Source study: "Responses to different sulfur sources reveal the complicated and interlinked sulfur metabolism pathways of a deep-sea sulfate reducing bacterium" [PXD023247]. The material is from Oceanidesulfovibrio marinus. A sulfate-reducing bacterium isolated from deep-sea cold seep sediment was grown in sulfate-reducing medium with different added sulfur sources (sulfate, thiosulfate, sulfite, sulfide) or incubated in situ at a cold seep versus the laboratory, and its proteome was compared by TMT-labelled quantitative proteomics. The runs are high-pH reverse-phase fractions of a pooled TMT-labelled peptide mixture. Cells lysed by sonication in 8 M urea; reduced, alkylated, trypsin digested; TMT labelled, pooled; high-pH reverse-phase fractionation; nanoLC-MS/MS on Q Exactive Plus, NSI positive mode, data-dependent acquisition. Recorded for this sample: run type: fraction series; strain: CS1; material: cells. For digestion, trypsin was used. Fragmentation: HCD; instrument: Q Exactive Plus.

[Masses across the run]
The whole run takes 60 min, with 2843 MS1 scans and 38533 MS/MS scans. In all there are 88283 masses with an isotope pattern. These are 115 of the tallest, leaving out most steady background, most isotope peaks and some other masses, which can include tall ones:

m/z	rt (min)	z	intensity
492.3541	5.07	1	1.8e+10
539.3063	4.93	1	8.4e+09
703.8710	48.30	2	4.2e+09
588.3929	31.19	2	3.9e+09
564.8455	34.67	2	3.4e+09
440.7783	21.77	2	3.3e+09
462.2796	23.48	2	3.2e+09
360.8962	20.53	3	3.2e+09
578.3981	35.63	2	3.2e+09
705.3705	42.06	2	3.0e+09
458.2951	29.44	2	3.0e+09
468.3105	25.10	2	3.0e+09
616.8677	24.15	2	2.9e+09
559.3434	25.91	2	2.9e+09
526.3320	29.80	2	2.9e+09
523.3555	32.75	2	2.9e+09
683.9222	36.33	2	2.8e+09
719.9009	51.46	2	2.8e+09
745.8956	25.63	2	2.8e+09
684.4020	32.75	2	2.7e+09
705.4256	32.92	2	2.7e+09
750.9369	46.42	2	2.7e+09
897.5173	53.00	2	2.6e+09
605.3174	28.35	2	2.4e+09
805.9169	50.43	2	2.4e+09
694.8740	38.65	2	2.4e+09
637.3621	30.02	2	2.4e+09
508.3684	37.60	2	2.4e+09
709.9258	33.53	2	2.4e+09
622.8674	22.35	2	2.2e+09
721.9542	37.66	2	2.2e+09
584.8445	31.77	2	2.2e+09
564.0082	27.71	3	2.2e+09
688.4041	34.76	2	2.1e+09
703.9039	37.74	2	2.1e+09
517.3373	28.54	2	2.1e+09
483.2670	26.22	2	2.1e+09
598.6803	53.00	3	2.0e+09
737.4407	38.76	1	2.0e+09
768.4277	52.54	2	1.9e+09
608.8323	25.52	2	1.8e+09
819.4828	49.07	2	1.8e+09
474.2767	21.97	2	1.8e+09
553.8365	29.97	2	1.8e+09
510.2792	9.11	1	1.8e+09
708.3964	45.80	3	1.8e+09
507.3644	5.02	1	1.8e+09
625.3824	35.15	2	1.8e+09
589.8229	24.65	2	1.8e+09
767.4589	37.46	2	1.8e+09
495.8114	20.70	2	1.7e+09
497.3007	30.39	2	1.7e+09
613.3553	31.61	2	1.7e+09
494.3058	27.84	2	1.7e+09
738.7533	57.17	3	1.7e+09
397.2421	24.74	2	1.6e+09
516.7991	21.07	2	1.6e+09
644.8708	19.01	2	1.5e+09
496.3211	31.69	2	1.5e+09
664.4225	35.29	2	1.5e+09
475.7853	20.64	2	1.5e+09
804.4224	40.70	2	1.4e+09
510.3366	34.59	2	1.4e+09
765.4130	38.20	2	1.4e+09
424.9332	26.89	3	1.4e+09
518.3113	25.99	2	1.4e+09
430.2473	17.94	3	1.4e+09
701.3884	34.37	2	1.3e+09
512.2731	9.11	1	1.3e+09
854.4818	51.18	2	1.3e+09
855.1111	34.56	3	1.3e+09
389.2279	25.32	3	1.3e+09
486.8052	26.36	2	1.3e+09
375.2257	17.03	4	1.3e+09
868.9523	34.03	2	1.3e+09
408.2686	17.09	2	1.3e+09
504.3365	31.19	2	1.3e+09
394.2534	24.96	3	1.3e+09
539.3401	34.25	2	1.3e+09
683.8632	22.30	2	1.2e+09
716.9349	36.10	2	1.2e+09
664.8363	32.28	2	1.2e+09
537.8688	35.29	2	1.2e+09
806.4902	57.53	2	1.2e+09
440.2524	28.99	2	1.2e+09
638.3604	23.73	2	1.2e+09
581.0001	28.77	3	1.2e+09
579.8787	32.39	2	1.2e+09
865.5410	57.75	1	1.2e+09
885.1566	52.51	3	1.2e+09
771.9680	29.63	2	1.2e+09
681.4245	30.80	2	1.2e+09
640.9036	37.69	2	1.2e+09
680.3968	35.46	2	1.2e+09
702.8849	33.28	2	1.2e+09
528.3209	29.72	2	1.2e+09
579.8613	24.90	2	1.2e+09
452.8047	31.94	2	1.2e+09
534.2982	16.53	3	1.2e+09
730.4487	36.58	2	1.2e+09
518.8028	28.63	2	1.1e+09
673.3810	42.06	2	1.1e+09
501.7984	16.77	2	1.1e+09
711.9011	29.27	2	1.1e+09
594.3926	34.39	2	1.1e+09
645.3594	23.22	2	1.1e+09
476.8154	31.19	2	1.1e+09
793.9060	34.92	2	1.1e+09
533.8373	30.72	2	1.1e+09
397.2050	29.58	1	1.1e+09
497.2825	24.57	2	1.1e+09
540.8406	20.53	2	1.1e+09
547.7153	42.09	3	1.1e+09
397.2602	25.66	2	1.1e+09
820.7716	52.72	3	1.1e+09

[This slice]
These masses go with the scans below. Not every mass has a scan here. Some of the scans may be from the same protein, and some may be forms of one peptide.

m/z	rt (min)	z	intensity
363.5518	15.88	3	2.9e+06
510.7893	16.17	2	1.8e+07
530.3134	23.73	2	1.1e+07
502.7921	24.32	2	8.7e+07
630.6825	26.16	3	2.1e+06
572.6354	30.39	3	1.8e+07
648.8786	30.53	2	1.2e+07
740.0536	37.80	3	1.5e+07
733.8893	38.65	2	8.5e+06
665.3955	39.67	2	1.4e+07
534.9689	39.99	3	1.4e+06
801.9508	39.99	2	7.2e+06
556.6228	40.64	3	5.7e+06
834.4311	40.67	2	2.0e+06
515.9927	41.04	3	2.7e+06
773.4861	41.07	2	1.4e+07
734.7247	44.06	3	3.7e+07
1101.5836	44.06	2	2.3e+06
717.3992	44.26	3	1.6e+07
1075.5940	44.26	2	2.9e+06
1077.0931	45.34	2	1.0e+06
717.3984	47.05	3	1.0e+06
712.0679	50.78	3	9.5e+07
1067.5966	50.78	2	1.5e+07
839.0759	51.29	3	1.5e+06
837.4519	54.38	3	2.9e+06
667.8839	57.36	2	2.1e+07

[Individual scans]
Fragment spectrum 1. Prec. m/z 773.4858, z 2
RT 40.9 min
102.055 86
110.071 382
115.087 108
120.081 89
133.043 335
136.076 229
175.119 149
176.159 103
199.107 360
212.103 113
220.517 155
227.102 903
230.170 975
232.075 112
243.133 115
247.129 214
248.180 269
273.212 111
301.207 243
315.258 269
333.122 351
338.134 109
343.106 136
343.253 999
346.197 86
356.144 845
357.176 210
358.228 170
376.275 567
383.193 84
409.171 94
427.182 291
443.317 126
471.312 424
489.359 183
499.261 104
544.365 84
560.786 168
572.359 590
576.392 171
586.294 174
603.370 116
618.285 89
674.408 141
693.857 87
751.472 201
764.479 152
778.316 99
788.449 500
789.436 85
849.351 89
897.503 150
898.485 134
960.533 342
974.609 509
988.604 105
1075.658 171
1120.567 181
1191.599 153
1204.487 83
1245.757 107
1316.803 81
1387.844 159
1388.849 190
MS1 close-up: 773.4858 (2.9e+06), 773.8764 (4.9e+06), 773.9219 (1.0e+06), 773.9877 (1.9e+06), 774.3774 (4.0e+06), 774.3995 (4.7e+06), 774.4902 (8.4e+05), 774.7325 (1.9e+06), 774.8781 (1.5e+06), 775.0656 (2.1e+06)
Sequences that fit:
- [TMT6plex]-AGLTPSTLSLK[TMT6plex], probability 99%
Peak identities:
376.275,y1 +K[TMT6plex]
489.359,y2 +L
576.392,y3 +S
974.609,y7
1075.658,y8 +T
1245.757,y10 +GL
301.207,b1 +[TMT6plex]-A
358.228,b2 +G
471.312,b3 +L
572.359,b4 +T
273.212,a1
443.317,a3
544.365,a4
764.479,precursor-18^2
230.170,whole tag

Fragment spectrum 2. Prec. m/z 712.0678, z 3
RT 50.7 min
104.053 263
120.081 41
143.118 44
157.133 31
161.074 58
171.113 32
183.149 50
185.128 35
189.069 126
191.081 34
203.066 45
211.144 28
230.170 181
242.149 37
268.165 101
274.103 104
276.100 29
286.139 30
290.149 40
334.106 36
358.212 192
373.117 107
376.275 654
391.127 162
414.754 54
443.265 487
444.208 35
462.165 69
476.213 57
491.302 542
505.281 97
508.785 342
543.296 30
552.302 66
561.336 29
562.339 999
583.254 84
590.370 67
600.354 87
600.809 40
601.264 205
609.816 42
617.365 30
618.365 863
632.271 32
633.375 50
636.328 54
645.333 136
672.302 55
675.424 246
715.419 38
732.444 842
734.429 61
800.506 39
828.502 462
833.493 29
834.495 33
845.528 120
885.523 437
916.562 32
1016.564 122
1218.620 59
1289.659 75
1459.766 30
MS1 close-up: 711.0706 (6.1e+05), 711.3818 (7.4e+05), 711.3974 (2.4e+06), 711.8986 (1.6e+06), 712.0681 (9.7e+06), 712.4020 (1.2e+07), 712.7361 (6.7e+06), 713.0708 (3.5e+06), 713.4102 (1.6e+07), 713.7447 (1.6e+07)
Sequences that fit:
- [TMT6plex]-STSLPIGMSDALGIADK[TMT6plex], probability 99%
Peak identities:
376.275,y1 +K[TMT6plex]
491.302,y2 +D
562.339,y3 +A
675.424,y4 +I
732.444,y5 +G
845.528,y6 +L
916.562,y7 +A
505.281,b3 +[TMT6plex]-STS
618.365,b4 +L
715.419,b5 +P
828.502,b6 +I
885.523,b7 +G
1016.564,b8 +M
1218.620,b10 +SD
1289.659,b11 +A
1459.766,b13 +LG
358.212,y5-17^2
414.754,y6-17^2
645.333,y11-17^2
600.354,b4-18
590.370,a4
800.506,a6
143.118,internal-IG-28
157.133,internal-AL-28
161.074,internal-GM-28
171.113,internal-IG
183.149,internal-LP-28
185.128,internal-AL
189.069,internal-GM
203.066,internal-SD
211.144,internal-LP
242.149,internal-ALG
268.165,internal-PIG
274.103,internal-SDA
276.100,internal-GMS
334.106,internal-MSD
391.127,internal-GMSD
601.264,internal-PIGMSD
104.053,imm M
230.170,whole tag

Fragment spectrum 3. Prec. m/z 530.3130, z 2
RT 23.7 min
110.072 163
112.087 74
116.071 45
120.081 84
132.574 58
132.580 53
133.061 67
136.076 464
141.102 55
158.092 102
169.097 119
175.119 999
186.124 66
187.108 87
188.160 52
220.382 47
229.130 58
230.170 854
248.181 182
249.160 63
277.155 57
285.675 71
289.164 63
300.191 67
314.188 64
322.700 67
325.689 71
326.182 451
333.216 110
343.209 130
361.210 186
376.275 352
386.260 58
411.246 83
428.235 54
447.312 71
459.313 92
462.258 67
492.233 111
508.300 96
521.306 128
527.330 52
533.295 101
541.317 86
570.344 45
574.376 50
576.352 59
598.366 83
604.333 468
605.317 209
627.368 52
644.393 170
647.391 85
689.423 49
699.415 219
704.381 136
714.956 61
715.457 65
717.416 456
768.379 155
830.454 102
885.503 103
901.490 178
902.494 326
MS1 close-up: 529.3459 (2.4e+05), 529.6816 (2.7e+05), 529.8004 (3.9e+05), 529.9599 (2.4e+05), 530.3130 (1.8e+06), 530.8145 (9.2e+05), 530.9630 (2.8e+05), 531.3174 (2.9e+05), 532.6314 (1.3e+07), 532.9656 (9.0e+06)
Sequences that fit:
- [TMT6plex]-MTAAIPAR, probability 99%
Peak identities:
175.119,y1 +R
343.209,y3 +PA
527.330,y5 +AI
598.366,y6 +A
699.415,y7 +T
361.210,b1 +[TMT6plex]-M
462.258,b2 +T
533.295,b3 +A
604.333,b4 +A
717.416,b5 +I
885.503,b7 +PA
158.092,y1-17
229.130,y2-17
326.182,y3-17
333.216,a1
689.423,a5
521.306,precursor-18^2
112.087,imm R-17
230.170,whole tag

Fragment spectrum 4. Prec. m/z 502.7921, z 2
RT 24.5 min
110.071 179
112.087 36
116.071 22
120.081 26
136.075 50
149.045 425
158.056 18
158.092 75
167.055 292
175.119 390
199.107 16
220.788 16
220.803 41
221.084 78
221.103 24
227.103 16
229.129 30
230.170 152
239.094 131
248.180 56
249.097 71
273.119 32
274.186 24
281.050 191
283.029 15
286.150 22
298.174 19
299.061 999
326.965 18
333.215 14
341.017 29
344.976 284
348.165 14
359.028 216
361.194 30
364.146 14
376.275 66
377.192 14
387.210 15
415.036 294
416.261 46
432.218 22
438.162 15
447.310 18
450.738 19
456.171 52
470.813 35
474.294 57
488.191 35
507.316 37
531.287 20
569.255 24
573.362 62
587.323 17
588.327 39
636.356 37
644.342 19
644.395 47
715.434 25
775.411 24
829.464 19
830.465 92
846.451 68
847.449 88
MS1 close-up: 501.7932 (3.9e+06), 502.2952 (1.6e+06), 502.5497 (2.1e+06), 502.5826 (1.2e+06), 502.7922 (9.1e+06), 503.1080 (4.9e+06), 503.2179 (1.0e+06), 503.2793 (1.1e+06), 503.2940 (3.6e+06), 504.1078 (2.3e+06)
Sequences that fit:
- [TMT6plex]-MLVAADR, probability 95%
Peak identities:
175.119,y1 +R
432.218,y4 +AAD
531.287,y5 +V
474.294,b2 +[TMT6plex]-ML
573.362,b3 +V
644.395,b4 +A
715.434,b5 +A
830.465,b6 +D
158.092,y1-17
273.119,y2-17
333.215,a1
112.087,imm R-17
230.170,whole tag

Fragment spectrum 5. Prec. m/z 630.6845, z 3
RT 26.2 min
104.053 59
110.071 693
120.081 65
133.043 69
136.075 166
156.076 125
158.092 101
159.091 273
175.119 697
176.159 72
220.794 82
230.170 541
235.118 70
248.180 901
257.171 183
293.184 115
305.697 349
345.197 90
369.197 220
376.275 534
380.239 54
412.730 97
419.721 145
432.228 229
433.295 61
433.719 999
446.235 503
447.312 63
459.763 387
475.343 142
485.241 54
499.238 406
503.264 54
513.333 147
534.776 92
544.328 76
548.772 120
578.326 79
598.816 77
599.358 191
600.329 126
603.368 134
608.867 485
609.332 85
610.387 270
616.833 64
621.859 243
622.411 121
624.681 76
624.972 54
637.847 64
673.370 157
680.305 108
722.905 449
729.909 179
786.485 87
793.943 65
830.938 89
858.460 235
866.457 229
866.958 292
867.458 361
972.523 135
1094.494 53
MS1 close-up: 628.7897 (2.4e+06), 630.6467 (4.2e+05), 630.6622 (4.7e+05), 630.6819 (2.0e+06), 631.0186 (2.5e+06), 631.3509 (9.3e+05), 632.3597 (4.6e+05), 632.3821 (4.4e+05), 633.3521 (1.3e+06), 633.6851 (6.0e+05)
Sequences that fit:
- [TMT6plex]-SDALGIADK[TMT6plex]DAAER, probability 99%
Peak identities:
175.119,y1 +R
446.235,y4 +AAE
459.763,y6^2 +K[TMT6plex]D
609.332,y9^2 +IAD
637.847,y10^2 +G
729.909,y12^2 +AL
432.228,b2 +[TMT6plex]-SD
503.264,b3 +A
673.370,b5 +LG
972.523,b8 +IAD
722.905,b10^2 +K[TMT6plex]D
793.943,b12^2 +AA
858.460,b13^2 +E
158.092,y1-17
600.329,y9-18^2
624.681,precursor-18^3
544.328,internal-ADK[TMT6plex]
230.170,whole tag

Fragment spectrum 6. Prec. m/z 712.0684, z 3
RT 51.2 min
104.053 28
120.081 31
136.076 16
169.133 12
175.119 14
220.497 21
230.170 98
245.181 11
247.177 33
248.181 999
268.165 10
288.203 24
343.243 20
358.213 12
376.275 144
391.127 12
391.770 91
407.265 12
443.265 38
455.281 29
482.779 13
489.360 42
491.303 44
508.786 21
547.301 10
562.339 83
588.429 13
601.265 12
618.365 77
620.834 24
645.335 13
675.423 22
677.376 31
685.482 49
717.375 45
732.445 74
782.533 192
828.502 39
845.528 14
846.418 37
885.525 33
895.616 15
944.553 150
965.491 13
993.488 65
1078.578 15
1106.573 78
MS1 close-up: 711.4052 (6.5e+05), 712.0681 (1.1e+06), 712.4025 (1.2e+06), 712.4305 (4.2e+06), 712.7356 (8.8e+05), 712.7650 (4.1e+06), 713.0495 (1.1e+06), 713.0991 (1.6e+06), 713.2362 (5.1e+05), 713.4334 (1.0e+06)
The same precursor as scan 2. Shared peaks include that scan's b6, b7, y1, y2, y3, y4, y5 and y6.
Sequences that fit:
- [TMT6plex]-STSLPIGMSDALGIADK[TMT6plex], probability 99%
Peak identities:
376.275,y1 +K[TMT6plex]
491.303,y2 +D
562.339,y3 +A
675.423,y4 +I
732.445,y5 +G
845.528,y6 +L
618.365,b4
828.502,b6 +PI
885.525,b7 +G
358.213,y5-17^2
645.335,y11-17^2
268.165,internal-PIG
391.127,internal-GMSD
601.265,internal-PIGMSD
104.053,imm M
230.170,whole tag

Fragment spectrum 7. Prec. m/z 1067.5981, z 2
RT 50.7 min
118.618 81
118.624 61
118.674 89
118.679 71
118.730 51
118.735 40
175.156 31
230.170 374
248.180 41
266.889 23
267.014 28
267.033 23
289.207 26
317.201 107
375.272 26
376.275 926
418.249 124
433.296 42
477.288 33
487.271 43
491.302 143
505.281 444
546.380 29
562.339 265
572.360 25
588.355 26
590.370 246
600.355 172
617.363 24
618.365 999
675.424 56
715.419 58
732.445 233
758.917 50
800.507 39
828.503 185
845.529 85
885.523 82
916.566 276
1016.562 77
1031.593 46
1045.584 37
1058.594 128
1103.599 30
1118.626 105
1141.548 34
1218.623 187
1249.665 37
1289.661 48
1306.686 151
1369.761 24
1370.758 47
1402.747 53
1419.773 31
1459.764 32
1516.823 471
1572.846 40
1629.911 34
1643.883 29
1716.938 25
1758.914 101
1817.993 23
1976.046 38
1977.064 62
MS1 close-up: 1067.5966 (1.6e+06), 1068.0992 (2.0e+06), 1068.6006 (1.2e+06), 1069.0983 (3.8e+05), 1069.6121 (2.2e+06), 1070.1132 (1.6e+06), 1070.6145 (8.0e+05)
Same neutral mass as scan 2, at another charge and at about the same time. Recurring here: scan 2's b13, y1, y2, y3, y4, y5, y6 and y7.
Sequences that fit:
- [TMT6plex]-STSLPIGMSDALGIADK[TMT6plex], probability 99%
Peak identities:
376.275,y1 +K[TMT6plex]
491.302,y2 +D
562.339,y3 +A
675.424,y4 +I
732.445,y5 +G
845.529,y6 +L
916.566,y7 +A
1031.593,y8 +D
1118.626,y9 +S
1249.665,y10 +M
1306.686,y11 +G
1419.773,y12 +I
1516.823,y13 +P
758.917,y13^2
1629.911,y14 +L
1716.938,y15 +S
1817.993,y16 +T
317.201,b1 +[TMT6plex]-S
418.249,b2 +T
505.281,b3 +S
618.365,b4 +L
715.419,b5 +P
828.503,b6 +I
885.523,b7 +G
1016.562,b8 +M
1103.599,b9 +S
1218.623,b10 +D
1289.661,b11 +A
1402.747,b12 +L
1459.764,b13 +G
1572.846,b14 +I
1643.883,b15 +A
1758.914,b16 +D
487.271,b3-18
600.355,b4-18
289.207,a1
477.288,a3
590.370,a4
800.507,a6
1058.594,precursor-18^2
230.170,whole tag

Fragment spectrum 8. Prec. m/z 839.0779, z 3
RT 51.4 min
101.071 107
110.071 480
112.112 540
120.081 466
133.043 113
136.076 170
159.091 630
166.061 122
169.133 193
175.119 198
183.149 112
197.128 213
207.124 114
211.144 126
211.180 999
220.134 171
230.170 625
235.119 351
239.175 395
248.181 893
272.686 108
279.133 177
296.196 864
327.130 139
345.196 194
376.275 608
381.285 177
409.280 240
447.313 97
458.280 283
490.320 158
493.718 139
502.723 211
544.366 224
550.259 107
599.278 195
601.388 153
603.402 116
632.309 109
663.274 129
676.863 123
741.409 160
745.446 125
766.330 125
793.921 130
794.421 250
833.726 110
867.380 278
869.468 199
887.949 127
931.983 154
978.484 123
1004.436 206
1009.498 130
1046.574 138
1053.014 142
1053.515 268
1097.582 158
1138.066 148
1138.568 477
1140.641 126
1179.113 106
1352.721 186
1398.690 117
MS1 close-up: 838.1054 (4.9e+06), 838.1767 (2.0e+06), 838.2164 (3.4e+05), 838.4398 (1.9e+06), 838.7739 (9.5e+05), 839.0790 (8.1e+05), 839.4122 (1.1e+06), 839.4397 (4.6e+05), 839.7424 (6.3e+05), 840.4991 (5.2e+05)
Sequences that fit:
- [TMT6plex]-DLPWQIDWDIHTC[Carbamidomethyl]TLC[Carbamidomethyl]GR, probability 99%
Peak identities:
175.119,y1 +R
766.330,y6
867.380,y7 +T
1004.436,y8 +H
502.723,y8^2
345.196,b1 +[TMT6plex]-D
458.280,b2 +L
741.409,b4 +PW
869.468,b5 +Q
1097.582,b7 +ID
1398.690,b9 +WD
493.718,y8-18^2
550.259,y9-18^2
1053.515,b15-18^2
101.071,imm Q
110.071,imm H
133.043,imm C(cam)
159.091,imm W
230.170,whole tag

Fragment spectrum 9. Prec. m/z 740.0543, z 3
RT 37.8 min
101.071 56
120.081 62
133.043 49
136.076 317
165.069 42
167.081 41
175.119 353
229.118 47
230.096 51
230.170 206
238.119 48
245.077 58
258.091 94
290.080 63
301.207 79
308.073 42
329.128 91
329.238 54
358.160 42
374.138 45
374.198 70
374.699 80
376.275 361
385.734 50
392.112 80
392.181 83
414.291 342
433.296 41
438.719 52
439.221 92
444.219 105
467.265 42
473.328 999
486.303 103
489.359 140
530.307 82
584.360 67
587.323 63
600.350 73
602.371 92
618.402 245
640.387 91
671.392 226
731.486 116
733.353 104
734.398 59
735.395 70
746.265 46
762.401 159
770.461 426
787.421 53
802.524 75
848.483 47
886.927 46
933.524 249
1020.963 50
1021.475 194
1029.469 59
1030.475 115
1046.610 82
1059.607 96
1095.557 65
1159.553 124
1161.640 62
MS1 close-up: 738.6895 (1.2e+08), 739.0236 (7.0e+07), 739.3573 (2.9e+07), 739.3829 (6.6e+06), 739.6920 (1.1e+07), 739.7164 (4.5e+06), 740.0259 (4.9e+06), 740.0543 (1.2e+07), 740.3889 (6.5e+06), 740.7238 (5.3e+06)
Sequences that fit:
- [TMT6plex]-AIPEM[Oxidation]QEDPC[Carbamidomethyl]AIEIK[TMT6plex], probability 99%
Peak identities:
376.275,y1 +K[TMT6plex]
489.359,y2 +I
618.402,y3 +E
731.486,y4 +I
802.524,y5 +A
1059.607,y7 +PC[Carbamidomethyl]
530.307,y7^2
301.207,b1 +[TMT6plex]-A
414.291,b2 +I
640.387,b4 +PE
787.421,b5 +M[Oxidation]
1159.553,b8 +QED
1095.557,b8-64
329.128,internal-PC[Carbamidomethyl]A
374.138,internal-PEM[Oxidation]
746.265,internal-PEM[Oxidation]QED
101.071,imm Q
133.043,imm C(cam)
230.170,whole tag

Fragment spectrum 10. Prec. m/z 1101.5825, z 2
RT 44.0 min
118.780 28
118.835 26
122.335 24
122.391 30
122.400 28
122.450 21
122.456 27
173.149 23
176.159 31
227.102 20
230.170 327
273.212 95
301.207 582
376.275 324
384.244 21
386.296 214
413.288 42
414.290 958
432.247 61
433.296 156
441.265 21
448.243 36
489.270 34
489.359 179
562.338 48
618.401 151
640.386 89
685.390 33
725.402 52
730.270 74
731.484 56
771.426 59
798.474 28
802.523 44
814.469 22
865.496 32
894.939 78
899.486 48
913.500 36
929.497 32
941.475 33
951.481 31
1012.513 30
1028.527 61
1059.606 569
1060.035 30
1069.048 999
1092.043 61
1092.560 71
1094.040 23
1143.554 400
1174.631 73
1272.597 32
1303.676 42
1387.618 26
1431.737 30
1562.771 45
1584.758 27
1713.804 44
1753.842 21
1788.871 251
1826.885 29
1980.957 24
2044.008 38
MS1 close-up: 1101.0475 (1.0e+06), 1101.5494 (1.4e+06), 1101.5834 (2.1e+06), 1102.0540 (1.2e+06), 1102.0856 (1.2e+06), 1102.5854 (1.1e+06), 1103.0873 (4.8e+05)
Against scan 9, the neutral mass is about 15.99 Da lighter. The peaks in common include that scan's b2, b4, y1, y2, y3, y4, y5 and y7. Shifted by that mass: scan 9's b5 to 771.426, b8 to 1143.554.
Sequences that fit:
- [TMT6plex]-AIPEMQEDPC[Carbamidomethyl]AIEIK[TMT6plex], probability 99%
Peak identities:
376.275,y1 +K[TMT6plex]
489.359,y2 +I
618.401,y3 +E
731.484,y4 +I
802.523,y5 +A
1059.606,y7 +PC[Carbamidomethyl]
1174.631,y8 +D
1303.676,y9 +E
1431.737,y10 +Q
1562.771,y11 +M
1788.871,y13 +PE
894.939,y13^2
951.481,y14^2 +I
301.207,b1 +[TMT6plex]-A
414.290,b2 +I
640.386,b4 +PE
771.426,b5 +M
899.486,b6 +Q
1028.527,b7 +E
1143.554,b8 +D
1584.758,b12
1713.804,b13 +E
1826.885,b14 +I
273.212,a1
386.296,a2
227.102,internal-PE
730.270,internal-PEMQED
230.170,whole tag
Another precursor seems to contribute: [TMT6plex]-AM[Oxidation]GPVIDEMASEYEGK[TMT6plex], charge 2, m/z 1101.05; its peaks: y2 433.296, b2 448.243, y3 562.338, y4 725.402, b6 814.469, b7 929.497, y6 941.475, y7 1012.513, y9 1272.597, y10 1387.618, y14 1753.842

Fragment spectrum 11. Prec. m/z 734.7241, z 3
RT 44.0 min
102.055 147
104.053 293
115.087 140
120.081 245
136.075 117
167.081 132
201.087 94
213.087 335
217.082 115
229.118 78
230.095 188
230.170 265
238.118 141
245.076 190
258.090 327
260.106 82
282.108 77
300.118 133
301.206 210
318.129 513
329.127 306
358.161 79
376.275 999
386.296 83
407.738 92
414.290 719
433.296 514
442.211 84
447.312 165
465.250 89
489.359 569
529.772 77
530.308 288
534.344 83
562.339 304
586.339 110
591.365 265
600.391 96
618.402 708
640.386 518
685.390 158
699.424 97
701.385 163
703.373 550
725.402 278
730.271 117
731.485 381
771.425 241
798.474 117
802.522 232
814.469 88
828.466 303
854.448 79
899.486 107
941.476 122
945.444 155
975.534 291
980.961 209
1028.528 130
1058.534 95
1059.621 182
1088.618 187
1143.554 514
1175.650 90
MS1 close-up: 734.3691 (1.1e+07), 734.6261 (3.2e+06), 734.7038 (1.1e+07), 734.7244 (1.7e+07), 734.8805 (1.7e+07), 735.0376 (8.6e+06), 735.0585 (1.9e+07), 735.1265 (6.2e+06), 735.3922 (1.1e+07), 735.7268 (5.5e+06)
Same neutral mass as scan 10, in a different charge state and at about the same time. Shared peaks include scan 10's b6, b7, b8, y1, y2, y3, y4 and y5.
Sequences that fit:
- [TMT6plex]-AIPEMQEDPC[Carbamidomethyl]AIEIK[TMT6plex], probability 99%
Peak identities:
376.275,y1 +K[TMT6plex]
489.359,y2 +I
618.402,y3 +E
731.485,y4 +I
802.522,y5 +A
530.308,y7^2 +PC[Carbamidomethyl]
301.206,b1 +[TMT6plex]-A
414.290,b2 +I
640.386,b4 +PE
771.425,b5 +M
899.486,b6 +Q
1028.528,b7 +E
1143.554,b8 +D
600.391,y3-18
386.296,a2
213.087,internal-DP
217.082,internal-ED-28
230.095,internal-PC[Carbamidomethyl]-28
245.076,internal-ED
258.090,internal-PC[Carbamidomethyl]
260.106,internal-MQ
329.127,internal-PC[Carbamidomethyl]A
442.211,internal-PC[Carbamidomethyl]AI
730.271,internal-PEMQED
102.055,imm E
104.053,imm M
230.170,whole tag
Another precursor seems to contribute: [TMT6plex]-AM[Oxidation]GPVIDEMASEYEGK[TMT6plex], charge 3, m/z 734.37; its peaks: y2 433.296, y3 562.339, b5 701.385, y4 725.402, b6 814.469, y5 854.448, y6 941.476, b8 1058.534

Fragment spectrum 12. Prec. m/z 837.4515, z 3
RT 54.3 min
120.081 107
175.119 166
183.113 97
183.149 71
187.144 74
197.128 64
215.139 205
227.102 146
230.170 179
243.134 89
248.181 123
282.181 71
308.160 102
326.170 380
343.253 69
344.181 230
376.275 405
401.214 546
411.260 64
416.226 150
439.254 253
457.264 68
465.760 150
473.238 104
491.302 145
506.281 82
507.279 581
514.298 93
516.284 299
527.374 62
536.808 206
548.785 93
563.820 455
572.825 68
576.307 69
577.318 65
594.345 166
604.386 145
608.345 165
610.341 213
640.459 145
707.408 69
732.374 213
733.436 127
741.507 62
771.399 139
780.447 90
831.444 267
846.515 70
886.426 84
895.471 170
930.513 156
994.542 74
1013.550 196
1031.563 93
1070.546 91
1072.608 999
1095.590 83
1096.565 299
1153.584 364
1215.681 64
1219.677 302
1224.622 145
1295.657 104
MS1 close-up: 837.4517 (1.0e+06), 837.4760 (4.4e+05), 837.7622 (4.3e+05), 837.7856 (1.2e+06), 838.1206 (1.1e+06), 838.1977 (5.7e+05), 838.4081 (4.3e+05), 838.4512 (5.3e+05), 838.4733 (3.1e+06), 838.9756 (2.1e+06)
Sequences that fit:
- [TMT6plex]-FEPEVVTLAAAGPLDQEIPER, probability 99%
Peak identities:
175.119,y1 +R
401.214,y3 +PE
514.298,y4 +I
771.399,y6 +QE
886.426,y7 +D
1096.565,y9 +PL
548.785,y9^2
1153.584,y10 +G
1224.622,y11 +A
1295.657,y12 +A
506.281,b2 +[TMT6plex]-FE
732.374,b4 +PE
831.444,b5 +V
930.513,b6 +V
1031.563,b7 +T
1215.681,b9 +LA
1013.550,b7-18
308.160,internal-PEV-18
326.170,internal-PEV
120.081,imm F
230.170,whole tag

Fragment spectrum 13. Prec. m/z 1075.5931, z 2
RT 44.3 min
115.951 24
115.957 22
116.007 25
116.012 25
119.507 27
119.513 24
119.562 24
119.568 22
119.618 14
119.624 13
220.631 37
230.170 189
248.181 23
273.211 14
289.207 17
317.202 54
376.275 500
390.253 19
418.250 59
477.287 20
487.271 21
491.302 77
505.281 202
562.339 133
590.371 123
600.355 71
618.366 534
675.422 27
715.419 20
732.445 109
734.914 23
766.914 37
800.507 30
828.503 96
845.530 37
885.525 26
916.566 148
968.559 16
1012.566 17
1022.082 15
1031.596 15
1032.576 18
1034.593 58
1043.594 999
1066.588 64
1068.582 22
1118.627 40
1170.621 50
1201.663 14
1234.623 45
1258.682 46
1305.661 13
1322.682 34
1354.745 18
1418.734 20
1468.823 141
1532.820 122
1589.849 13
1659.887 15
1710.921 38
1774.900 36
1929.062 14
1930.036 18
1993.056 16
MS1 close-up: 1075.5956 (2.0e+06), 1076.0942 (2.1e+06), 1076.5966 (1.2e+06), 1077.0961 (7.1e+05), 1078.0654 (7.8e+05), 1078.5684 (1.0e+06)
Against scan 6, the neutral mass is about 15.99 Da heavier. The peaks in common include that scan's b6, b7, y1, y2, y3, y4, y5 and y6.
Sequences that fit:
- [TMT6plex]-STSLPIGM[Oxidation]SDALGIADK[TMT6plex], probability 99%
Peak identities:
376.275,y1 +K[TMT6plex]
491.302,y2 +D
562.339,y3 +A
675.422,y4 +I
732.445,y5 +G
845.530,y6 +L
916.566,y7 +A
1031.596,y8 +D
1118.627,y9 +S
1322.682,y11 +GM[Oxidation]
1532.820,y13 +PI
766.914,y13^2
317.202,b1 +[TMT6plex]-S
418.250,b2 +T
505.281,b3 +S
618.366,b4 +L
715.419,b5 +P
828.503,b6 +I
885.525,b7 +G
1234.623,b10 +M[Oxidation]SD
1305.661,b11 +A
1418.734,b12 +L
1659.887,b15 +GIA
1774.900,b16 +D
1201.663,y10-64
1258.682,y11-64
1468.823,y13-64
734.914,y13-64^2
487.271,b3-18
600.355,b4-18
968.559,b8-64
1170.621,b10-64
1354.745,b12-64
1710.921,b16-64
289.207,a1
390.253,a2
477.287,a3
590.371,a4
800.507,a6
1043.594,precursor-64^2
1066.588,precursor-18^2
230.170,whole tag

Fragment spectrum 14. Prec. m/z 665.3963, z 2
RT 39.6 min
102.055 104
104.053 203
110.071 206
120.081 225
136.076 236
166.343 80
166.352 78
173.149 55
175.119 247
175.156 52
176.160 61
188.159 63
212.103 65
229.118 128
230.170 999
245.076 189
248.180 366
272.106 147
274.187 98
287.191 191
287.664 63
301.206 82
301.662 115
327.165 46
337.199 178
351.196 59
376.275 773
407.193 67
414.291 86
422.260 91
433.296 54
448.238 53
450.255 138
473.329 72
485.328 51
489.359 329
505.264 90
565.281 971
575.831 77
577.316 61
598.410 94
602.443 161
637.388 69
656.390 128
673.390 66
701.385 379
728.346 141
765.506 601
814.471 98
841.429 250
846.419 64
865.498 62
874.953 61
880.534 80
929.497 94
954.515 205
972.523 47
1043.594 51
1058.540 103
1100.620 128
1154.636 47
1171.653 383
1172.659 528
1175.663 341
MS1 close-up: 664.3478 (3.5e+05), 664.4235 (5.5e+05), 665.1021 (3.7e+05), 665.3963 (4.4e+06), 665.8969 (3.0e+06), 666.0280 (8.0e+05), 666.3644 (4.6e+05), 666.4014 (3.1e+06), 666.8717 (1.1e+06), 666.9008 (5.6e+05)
Sequences that fit:
- [TMT6plex]-GYDYLLK[TMT6plex], probability 99%
Peak identities:
376.275,y1 +K[TMT6plex]
489.359,y2 +L
602.443,y3 +L
765.506,y4 +Y
880.534,y5 +D
1043.594,y6 +Y
287.191,b1 +[TMT6plex]-G
450.255,b2 +Y
565.281,b3 +D
728.346,b4 +Y
841.429,b5 +L
954.515,b6 +L
422.260,a2
656.390,precursor-18^2
505.264,internal-DYLL
136.076,imm Y
230.170,whole tag

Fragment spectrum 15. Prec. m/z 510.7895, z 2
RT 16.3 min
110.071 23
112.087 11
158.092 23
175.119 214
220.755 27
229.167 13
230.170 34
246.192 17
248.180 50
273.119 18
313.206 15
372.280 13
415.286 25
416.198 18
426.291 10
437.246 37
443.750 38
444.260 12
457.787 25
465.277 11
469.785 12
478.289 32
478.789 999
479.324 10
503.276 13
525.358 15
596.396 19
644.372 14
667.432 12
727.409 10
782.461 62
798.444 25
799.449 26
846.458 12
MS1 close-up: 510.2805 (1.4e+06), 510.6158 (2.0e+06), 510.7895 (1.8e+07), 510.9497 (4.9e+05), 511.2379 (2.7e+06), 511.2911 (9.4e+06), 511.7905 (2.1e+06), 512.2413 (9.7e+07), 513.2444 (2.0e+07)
Sequences that fit:
- [TMT6plex]-M[Oxidation]LVAADR, probability 90%
Peak identities:
175.119,y1 +R
644.372,y6
846.458,b6
158.092,y1-17
273.119,y2-17
426.291,b2-64
525.358,b3-64
596.396,b4-64
667.432,b5-64
782.461,b6-64
478.789,precursor-64^2
112.087,imm R-17
230.170,whole tag

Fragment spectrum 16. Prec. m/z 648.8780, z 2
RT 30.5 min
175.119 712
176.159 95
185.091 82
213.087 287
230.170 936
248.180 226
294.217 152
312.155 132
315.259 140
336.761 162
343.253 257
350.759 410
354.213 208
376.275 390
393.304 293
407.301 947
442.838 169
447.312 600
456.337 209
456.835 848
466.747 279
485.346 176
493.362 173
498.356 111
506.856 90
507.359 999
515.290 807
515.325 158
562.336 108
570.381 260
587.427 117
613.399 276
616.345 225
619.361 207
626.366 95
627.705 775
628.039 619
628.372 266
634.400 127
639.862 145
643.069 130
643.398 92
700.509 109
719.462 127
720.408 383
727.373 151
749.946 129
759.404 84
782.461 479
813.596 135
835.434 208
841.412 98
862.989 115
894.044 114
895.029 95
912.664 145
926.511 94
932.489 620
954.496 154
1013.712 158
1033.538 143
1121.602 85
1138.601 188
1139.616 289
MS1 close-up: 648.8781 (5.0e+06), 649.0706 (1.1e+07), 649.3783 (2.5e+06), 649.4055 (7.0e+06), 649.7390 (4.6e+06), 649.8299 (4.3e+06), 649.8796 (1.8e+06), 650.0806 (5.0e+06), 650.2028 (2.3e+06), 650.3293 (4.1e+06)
Sequences that fit:
- [TMT6plex]-LLNPDGSPVR, probability 99%
Peak identities:
175.119,y1 +R
515.290,y5
727.373,y7 +PD
841.412,y8 +N
954.496,y9 +L
343.253,b1 +[TMT6plex]-L
456.337,b2 +L
570.381,b3 +N
782.461,b5 +PD
926.511,b7 +GS
354.213,y3-17
315.259,a1
639.862,precursor-18^2
230.170,whole tag

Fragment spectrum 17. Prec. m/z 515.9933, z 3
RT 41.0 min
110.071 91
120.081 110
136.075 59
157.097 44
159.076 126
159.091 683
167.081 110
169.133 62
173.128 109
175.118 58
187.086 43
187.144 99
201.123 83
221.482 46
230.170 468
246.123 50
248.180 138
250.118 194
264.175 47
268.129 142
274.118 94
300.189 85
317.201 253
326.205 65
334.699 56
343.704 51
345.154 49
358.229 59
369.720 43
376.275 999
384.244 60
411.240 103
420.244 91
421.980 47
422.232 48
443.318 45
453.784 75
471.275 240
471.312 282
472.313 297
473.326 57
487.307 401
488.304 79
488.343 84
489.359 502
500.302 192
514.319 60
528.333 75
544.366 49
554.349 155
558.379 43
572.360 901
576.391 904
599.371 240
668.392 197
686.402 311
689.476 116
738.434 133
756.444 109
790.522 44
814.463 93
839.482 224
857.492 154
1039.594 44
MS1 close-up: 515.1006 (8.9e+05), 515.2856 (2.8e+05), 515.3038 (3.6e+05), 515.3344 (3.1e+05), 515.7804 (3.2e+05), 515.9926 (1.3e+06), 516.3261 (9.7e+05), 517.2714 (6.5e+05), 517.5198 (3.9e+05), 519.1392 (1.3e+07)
The same neutral mass as scan 1, at another charge and at about the same time. The peaks in common include scan 1's b2, b3, b4, y1, y2 and y3.
Sequences that fit:
- [TMT6plex]-AGLTPSTLSLK[TMT6plex], probability 99%
Peak identities:
376.275,y1 +K[TMT6plex]
489.359,y2 +L
576.391,y3 +S
689.476,y4 +L
790.522,y5 +T
358.229,b2 +[TMT6plex]-AG
471.312,b3 +L
572.360,b4 +T
756.444,b6 +PS
857.492,b7 +T
558.379,y3-18
554.349,b4-18
738.434,b6-18
839.482,b7-18
1039.594,b9-18
443.318,a3
544.366,a4
173.128,internal-LS-28
201.123,internal-LS
230.170,whole tag

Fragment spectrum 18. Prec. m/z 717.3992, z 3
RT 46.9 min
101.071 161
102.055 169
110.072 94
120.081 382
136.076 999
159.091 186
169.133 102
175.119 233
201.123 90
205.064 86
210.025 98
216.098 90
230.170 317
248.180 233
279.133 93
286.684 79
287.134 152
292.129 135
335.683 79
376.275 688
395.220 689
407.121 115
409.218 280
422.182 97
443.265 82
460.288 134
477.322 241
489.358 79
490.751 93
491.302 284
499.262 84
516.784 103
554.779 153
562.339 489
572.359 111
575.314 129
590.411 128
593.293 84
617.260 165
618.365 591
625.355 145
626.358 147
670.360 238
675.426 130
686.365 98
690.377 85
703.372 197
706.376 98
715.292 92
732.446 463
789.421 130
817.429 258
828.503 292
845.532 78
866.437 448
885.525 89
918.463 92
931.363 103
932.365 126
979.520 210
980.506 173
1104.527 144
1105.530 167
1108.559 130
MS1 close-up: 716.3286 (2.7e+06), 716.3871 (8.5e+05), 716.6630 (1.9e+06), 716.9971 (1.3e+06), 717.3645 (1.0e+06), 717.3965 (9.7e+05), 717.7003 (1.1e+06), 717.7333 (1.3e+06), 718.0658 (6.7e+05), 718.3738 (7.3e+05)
The same neutral mass as scan 13, in a different charge state, but 3 min later. Recurring here: that scan's b6, b7, y1, y2, y3, y4, y5 and y6.
Sequences that fit:
- [TMT6plex]-STSLPIGM[Oxidation]SDALGIADK[TMT6plex], probability 99%
Peak identities:
376.275,y1 +K[TMT6plex]
491.302,y2 +D
562.339,y3 +A
675.426,y4 +I
732.446,y5 +G
845.532,y6 +L
618.365,b4
828.503,b6 +PI
885.525,b7 +G
407.121,internal-GM[Oxidation]SD
617.260,internal-PIGM[Oxidation]SD
230.170,whole tag

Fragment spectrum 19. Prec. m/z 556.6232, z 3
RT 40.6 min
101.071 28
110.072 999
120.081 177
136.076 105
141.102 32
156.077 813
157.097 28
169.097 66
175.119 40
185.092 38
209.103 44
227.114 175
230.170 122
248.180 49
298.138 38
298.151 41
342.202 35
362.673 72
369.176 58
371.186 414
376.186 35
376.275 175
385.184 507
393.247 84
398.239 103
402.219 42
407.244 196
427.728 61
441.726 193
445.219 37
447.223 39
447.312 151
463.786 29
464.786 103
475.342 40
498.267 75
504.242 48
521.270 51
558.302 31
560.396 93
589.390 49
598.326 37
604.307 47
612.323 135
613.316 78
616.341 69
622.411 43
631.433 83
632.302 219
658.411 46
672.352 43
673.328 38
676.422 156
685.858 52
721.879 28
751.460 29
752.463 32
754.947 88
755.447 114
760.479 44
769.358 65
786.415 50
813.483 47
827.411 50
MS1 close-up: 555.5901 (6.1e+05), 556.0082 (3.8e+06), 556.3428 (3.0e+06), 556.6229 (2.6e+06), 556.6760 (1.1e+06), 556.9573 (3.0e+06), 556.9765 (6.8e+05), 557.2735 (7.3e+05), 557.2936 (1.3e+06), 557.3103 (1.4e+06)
Sequences that fit:
- [TMT6plex]-NC[Carbamidomethyl]QHLIDLFAAH, probability 99%
Peak identities:
156.077,y1 +H
227.114,y2 +A
298.151,y3 +A
445.219,y4 +F
558.302,y5 +L
673.328,y6 +D
786.415,y7 +I
504.242,b2 +[TMT6plex]-NC[Carbamidomethyl]
632.302,b3 +Q
769.358,b4 +H
385.184,b4^2
441.726,b5^2 +L
498.267,b6^2 +I
612.323,b8^2 +DL
685.858,b9^2 +F
209.103,y2-18
604.307,a3
342.202,internal-LID
376.186,internal-DLF
447.223,internal-DLFA
101.071,imm Q
110.072,imm H
120.081,imm F
230.170,whole tag

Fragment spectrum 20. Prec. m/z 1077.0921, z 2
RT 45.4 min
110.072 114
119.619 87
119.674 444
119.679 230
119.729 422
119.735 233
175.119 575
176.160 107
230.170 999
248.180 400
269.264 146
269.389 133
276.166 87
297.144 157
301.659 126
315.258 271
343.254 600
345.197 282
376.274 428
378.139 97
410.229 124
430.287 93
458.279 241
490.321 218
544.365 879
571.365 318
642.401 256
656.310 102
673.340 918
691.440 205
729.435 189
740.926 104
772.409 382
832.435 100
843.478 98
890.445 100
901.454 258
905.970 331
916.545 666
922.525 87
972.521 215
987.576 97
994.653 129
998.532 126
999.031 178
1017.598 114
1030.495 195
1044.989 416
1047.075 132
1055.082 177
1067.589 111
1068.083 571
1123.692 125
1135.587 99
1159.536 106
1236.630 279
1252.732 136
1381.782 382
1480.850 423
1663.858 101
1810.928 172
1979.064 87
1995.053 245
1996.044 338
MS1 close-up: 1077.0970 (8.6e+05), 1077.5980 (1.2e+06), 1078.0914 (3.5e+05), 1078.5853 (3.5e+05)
Sequences that fit:
- [TMT6plex]-DLLASNEYTPQFPAK[TMT6plex] at M+1, probability 99%
Peak identities:
376.274,y1 +K[TMT6plex]
544.365,y3 +PA
691.440,y4 +F
916.545,y6 +PQ
1017.598,y7 +T
345.197,b1 +[TMT6plex]-D
458.279,b2 +L
571.365,b3 +L
642.401,b4 +A
729.435,b5 +S
843.478,b6 +N
972.521,b7 +E
1135.587,b8 +Y
1236.630,b9 +T
430.287,a2
1067.589,precursor-18^2
1068.083,precursor-17^2
230.170,whole tag

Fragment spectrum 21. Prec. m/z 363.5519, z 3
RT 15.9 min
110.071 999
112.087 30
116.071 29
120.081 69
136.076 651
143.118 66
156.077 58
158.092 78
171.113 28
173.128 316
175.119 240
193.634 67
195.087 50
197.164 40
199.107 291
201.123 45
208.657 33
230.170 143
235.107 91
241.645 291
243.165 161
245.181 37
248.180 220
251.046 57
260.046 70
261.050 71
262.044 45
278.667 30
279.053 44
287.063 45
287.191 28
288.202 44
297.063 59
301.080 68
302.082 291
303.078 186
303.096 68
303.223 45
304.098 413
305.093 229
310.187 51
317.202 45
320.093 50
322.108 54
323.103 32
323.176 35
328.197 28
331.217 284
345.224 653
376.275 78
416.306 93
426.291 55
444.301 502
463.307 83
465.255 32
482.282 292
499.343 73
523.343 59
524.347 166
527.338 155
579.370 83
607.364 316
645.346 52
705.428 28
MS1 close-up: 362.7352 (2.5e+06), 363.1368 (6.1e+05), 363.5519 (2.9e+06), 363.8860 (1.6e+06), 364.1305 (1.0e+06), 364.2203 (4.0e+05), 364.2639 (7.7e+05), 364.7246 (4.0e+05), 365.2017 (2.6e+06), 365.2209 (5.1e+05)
Sequences that fit:
- [TMT6plex]-TIYHGIR, probability 99%
Peak identities:
175.119,y1 +R
288.202,y2 +I
345.224,y3 +G
482.282,y4 +H
241.645,y4^2
645.346,y5 +Y
323.176,y5^2
331.217,b1 +[TMT6plex]-T
444.301,b2 +I
607.364,b3 +Y
158.092,y1-17
328.197,y3-17
465.255,y4-17
426.291,b2-18
303.223,a1
416.306,a2
579.370,a3
143.118,internal-GI-28
171.113,internal-GI
195.087,internal-HG
110.071,imm H
112.087,imm R-17
136.076,imm Y
230.170,whole tag

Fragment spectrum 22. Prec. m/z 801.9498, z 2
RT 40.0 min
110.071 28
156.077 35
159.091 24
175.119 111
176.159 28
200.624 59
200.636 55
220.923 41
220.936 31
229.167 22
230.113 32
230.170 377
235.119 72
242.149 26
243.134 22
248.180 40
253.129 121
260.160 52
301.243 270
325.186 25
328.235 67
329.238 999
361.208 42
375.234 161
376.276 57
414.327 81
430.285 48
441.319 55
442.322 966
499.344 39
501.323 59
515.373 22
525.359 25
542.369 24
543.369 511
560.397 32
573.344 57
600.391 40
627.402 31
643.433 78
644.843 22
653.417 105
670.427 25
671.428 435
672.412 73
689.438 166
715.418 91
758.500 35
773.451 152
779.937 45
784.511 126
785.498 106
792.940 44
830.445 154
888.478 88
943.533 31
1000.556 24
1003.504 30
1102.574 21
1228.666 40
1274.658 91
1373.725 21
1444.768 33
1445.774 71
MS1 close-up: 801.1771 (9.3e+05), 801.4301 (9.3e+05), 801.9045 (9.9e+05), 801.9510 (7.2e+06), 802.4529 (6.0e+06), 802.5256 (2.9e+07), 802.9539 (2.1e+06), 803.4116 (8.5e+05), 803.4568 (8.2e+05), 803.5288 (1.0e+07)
Sequences that fit:
- [TMT6plex]-VTAVDDIGLDTVR, probability 99%
Peak identities:
175.119,y1 +R
375.234,y3 +TV
773.451,y7
888.478,y8 +D
1003.504,y9 +D
1102.574,y10 +V
1274.658,y12 +TA
329.238,b1 +[TMT6plex]-V
430.285,b2 +T
501.323,b3 +A
600.391,b4 +V
715.418,b5 +D
830.445,b6 +D
943.533,b7 +I
1000.556,b8 +G
1228.666,b10 +LD
301.243,a1
792.940,precursor-18^2
230.170,whole tag

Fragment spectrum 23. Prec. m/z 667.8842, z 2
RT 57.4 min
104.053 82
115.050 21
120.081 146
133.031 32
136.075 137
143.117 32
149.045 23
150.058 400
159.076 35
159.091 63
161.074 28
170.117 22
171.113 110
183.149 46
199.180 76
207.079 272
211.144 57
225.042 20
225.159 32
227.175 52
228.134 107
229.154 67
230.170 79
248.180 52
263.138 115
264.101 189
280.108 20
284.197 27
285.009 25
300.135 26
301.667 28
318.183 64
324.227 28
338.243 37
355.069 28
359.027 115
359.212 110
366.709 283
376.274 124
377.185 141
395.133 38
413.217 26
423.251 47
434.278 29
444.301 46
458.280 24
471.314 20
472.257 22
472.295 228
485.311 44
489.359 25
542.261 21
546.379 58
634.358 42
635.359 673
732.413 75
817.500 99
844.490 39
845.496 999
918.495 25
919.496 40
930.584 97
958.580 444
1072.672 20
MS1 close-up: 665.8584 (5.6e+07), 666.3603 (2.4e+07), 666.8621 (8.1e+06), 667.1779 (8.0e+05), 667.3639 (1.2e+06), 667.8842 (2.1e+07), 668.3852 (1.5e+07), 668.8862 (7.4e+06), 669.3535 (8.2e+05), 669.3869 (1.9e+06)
Sequences that fit:
- [TMT6plex]-EIYPLIIGGM, probability 99%
Peak identities:
150.058,y1 +M
207.079,y2 +G
264.101,y3 +G
377.185,y4 +I
359.212,b1 +[TMT6plex]-E
472.295,b2 +I
635.359,b3 +Y
732.413,b4 +P
845.496,b5 +L
958.580,b6 +I
444.301,a2
817.500,a5
930.584,a6
115.050,internal-GG
143.117,internal-IG-28
171.113,internal-IG
183.149,internal-PL-28
199.180,internal-LI-28
211.144,internal-PL
227.175,internal-LI
228.134,internal-IGG
284.197,internal-IIG
324.227,internal-PLI
104.053,imm M
136.075,imm Y
230.170,whole tag

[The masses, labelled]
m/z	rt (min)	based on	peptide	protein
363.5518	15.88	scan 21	[TMT6plex]-TIYHGIR	glutamate synthase (NADPH) (A0A6P1ZLD3)
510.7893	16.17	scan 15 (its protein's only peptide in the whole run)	[TMT6plex]-M[Oxidation]LVAADR	NAD(P)-dependent oxidoreductase (A0ABX6NF70) (rests on one peptide)
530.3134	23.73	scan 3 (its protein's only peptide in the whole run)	[TMT6plex]-MTAAIPAR	pyrF (rests on one peptide)
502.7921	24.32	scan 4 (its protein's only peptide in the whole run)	[TMT6plex]-MLVAADR	NAD(P)-dependent oxidoreductase (A0ABX6NF70) (rests on one peptide)
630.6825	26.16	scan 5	[TMT6plex]-SDALGIADK[TMT6plex]DAAER	glutamate synthase (NADPH) (A0A6P1ZLD3)
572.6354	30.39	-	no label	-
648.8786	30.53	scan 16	[TMT6plex]-LLNPDGSPVR	Right-handed parallel beta-helix repeat-containing protein (A0ABX6NBI6)
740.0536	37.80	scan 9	[TMT6plex]-AIPEM[Oxidation]QEDPC[Carbamidomethyl]AIEIK[TMT6plex]	glutamate synthase (NADPH) (A0A6P1ZLD3)
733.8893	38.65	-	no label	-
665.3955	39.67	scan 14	[TMT6plex]-GYDYLLK[TMT6plex]	Glycosyltransferase family 4 protein (A0ABX6N9Z7)
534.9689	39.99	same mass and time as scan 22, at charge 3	[TMT6plex]-VTAVDDIGLDTVR	Right-handed parallel beta-helix repeat-containing protein (A0ABX6NBI6)
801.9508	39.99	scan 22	[TMT6plex]-VTAVDDIGLDTVR	Right-handed parallel beta-helix repeat-containing protein (A0ABX6NBI6)
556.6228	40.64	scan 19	[TMT6plex]-NC[Carbamidomethyl]QHLIDLFAAH	Glycosyltransferase family 4 protein (A0ABX6N9Z7)
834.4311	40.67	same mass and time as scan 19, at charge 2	[TMT6plex]-NC[Carbamidomethyl]QHLIDLFAAH	Glycosyltransferase family 4 protein (A0ABX6N9Z7)
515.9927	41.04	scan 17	[TMT6plex]-AGLTPSTLSLK[TMT6plex]	glutamate synthase (NADPH) (A0A6P1ZLD3)
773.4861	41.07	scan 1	[TMT6plex]-AGLTPSTLSLK[TMT6plex]	glutamate synthase (NADPH) (A0A6P1ZLD3)
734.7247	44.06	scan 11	[TMT6plex]-AIPEMQEDPC[Carbamidomethyl]AIEIK[TMT6plex]	glutamate synthase (NADPH) (A0A6P1ZLD3)
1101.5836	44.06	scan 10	[TMT6plex]-AIPEMQEDPC[Carbamidomethyl]AIEIK[TMT6plex]	glutamate synthase (NADPH) (A0A6P1ZLD3)
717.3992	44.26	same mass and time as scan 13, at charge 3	[TMT6plex]-STSLPIGM[Oxidation]SDALGIADK[TMT6plex]	glutamate synthase (NADPH) (A0A6P1ZLD3)
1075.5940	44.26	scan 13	[TMT6plex]-STSLPIGM[Oxidation]SDALGIADK[TMT6plex]	glutamate synthase (NADPH) (A0A6P1ZLD3)
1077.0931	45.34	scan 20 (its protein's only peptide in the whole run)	[TMT6plex]-DLLASNEYTPQFPAK[TMT6plex] at M+1	NAD(P)-dependent oxidoreductase (A0ABX6NF70) (rests on one peptide)
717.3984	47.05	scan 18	[TMT6plex]-STSLPIGM[Oxidation]SDALGIADK[TMT6plex]	glutamate synthase (NADPH) (A0A6P1ZLD3)
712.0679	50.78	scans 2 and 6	[TMT6plex]-STSLPIGMSDALGIADK[TMT6plex]	glutamate synthase (NADPH) (A0A6P1ZLD3)
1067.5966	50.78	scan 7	[TMT6plex]-STSLPIGMSDALGIADK[TMT6plex]	glutamate synthase (NADPH) (A0A6P1ZLD3)
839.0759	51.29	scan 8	[TMT6plex]-DLPWQIDWDIHTC[Carbamidomethyl]TLC[Carbamidomethyl]GR	glutamate synthase (NADPH) (A0A6P1ZLD3)
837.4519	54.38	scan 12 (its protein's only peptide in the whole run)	[TMT6plex]-FEPEVVTLAAAGPLDQEIPER	Glycosyltransferase (A0ABX6NET0) (rests on one peptide)
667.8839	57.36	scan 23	[TMT6plex]-EIYPLIIGGM	glutamate synthase (NADPH) (A0A6P1ZLD3)

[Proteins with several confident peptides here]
- Scans 1, 2, 5, 6, 7, 8, 9, 10, 11, 13, 17, 18, 21 and 23: 7 peptides of glutamate synthase (NADPH) (DQK91_01380, A0A6P1ZLD3). These scans cover residues 5-33, 68-74, 187-196, 263-277 and 517-538 of its 545 residues.
- Scans 4, 15 and 20: 2 peptides of NAD(P)-dependent oxidoreductase (E8L03_10040, A0ABX6NF70). These scans cover residues 222-236 and 268-274 of its 290 residues.
- Scans 14 and 19: 2 peptides of Glycosyltransferase family 4 protein (E8L03_00120, A0ABX6N9Z7). These scans cover residues 240-246 and 398-409 of its 415 residues.
- Scans 16 and 22: 2 peptides of Right-handed parallel beta-helix repeat-containing protein (E8L03_02975, A0ABX6NBI6). These scans cover residues 232-244 and 512-521 of its 605 residues.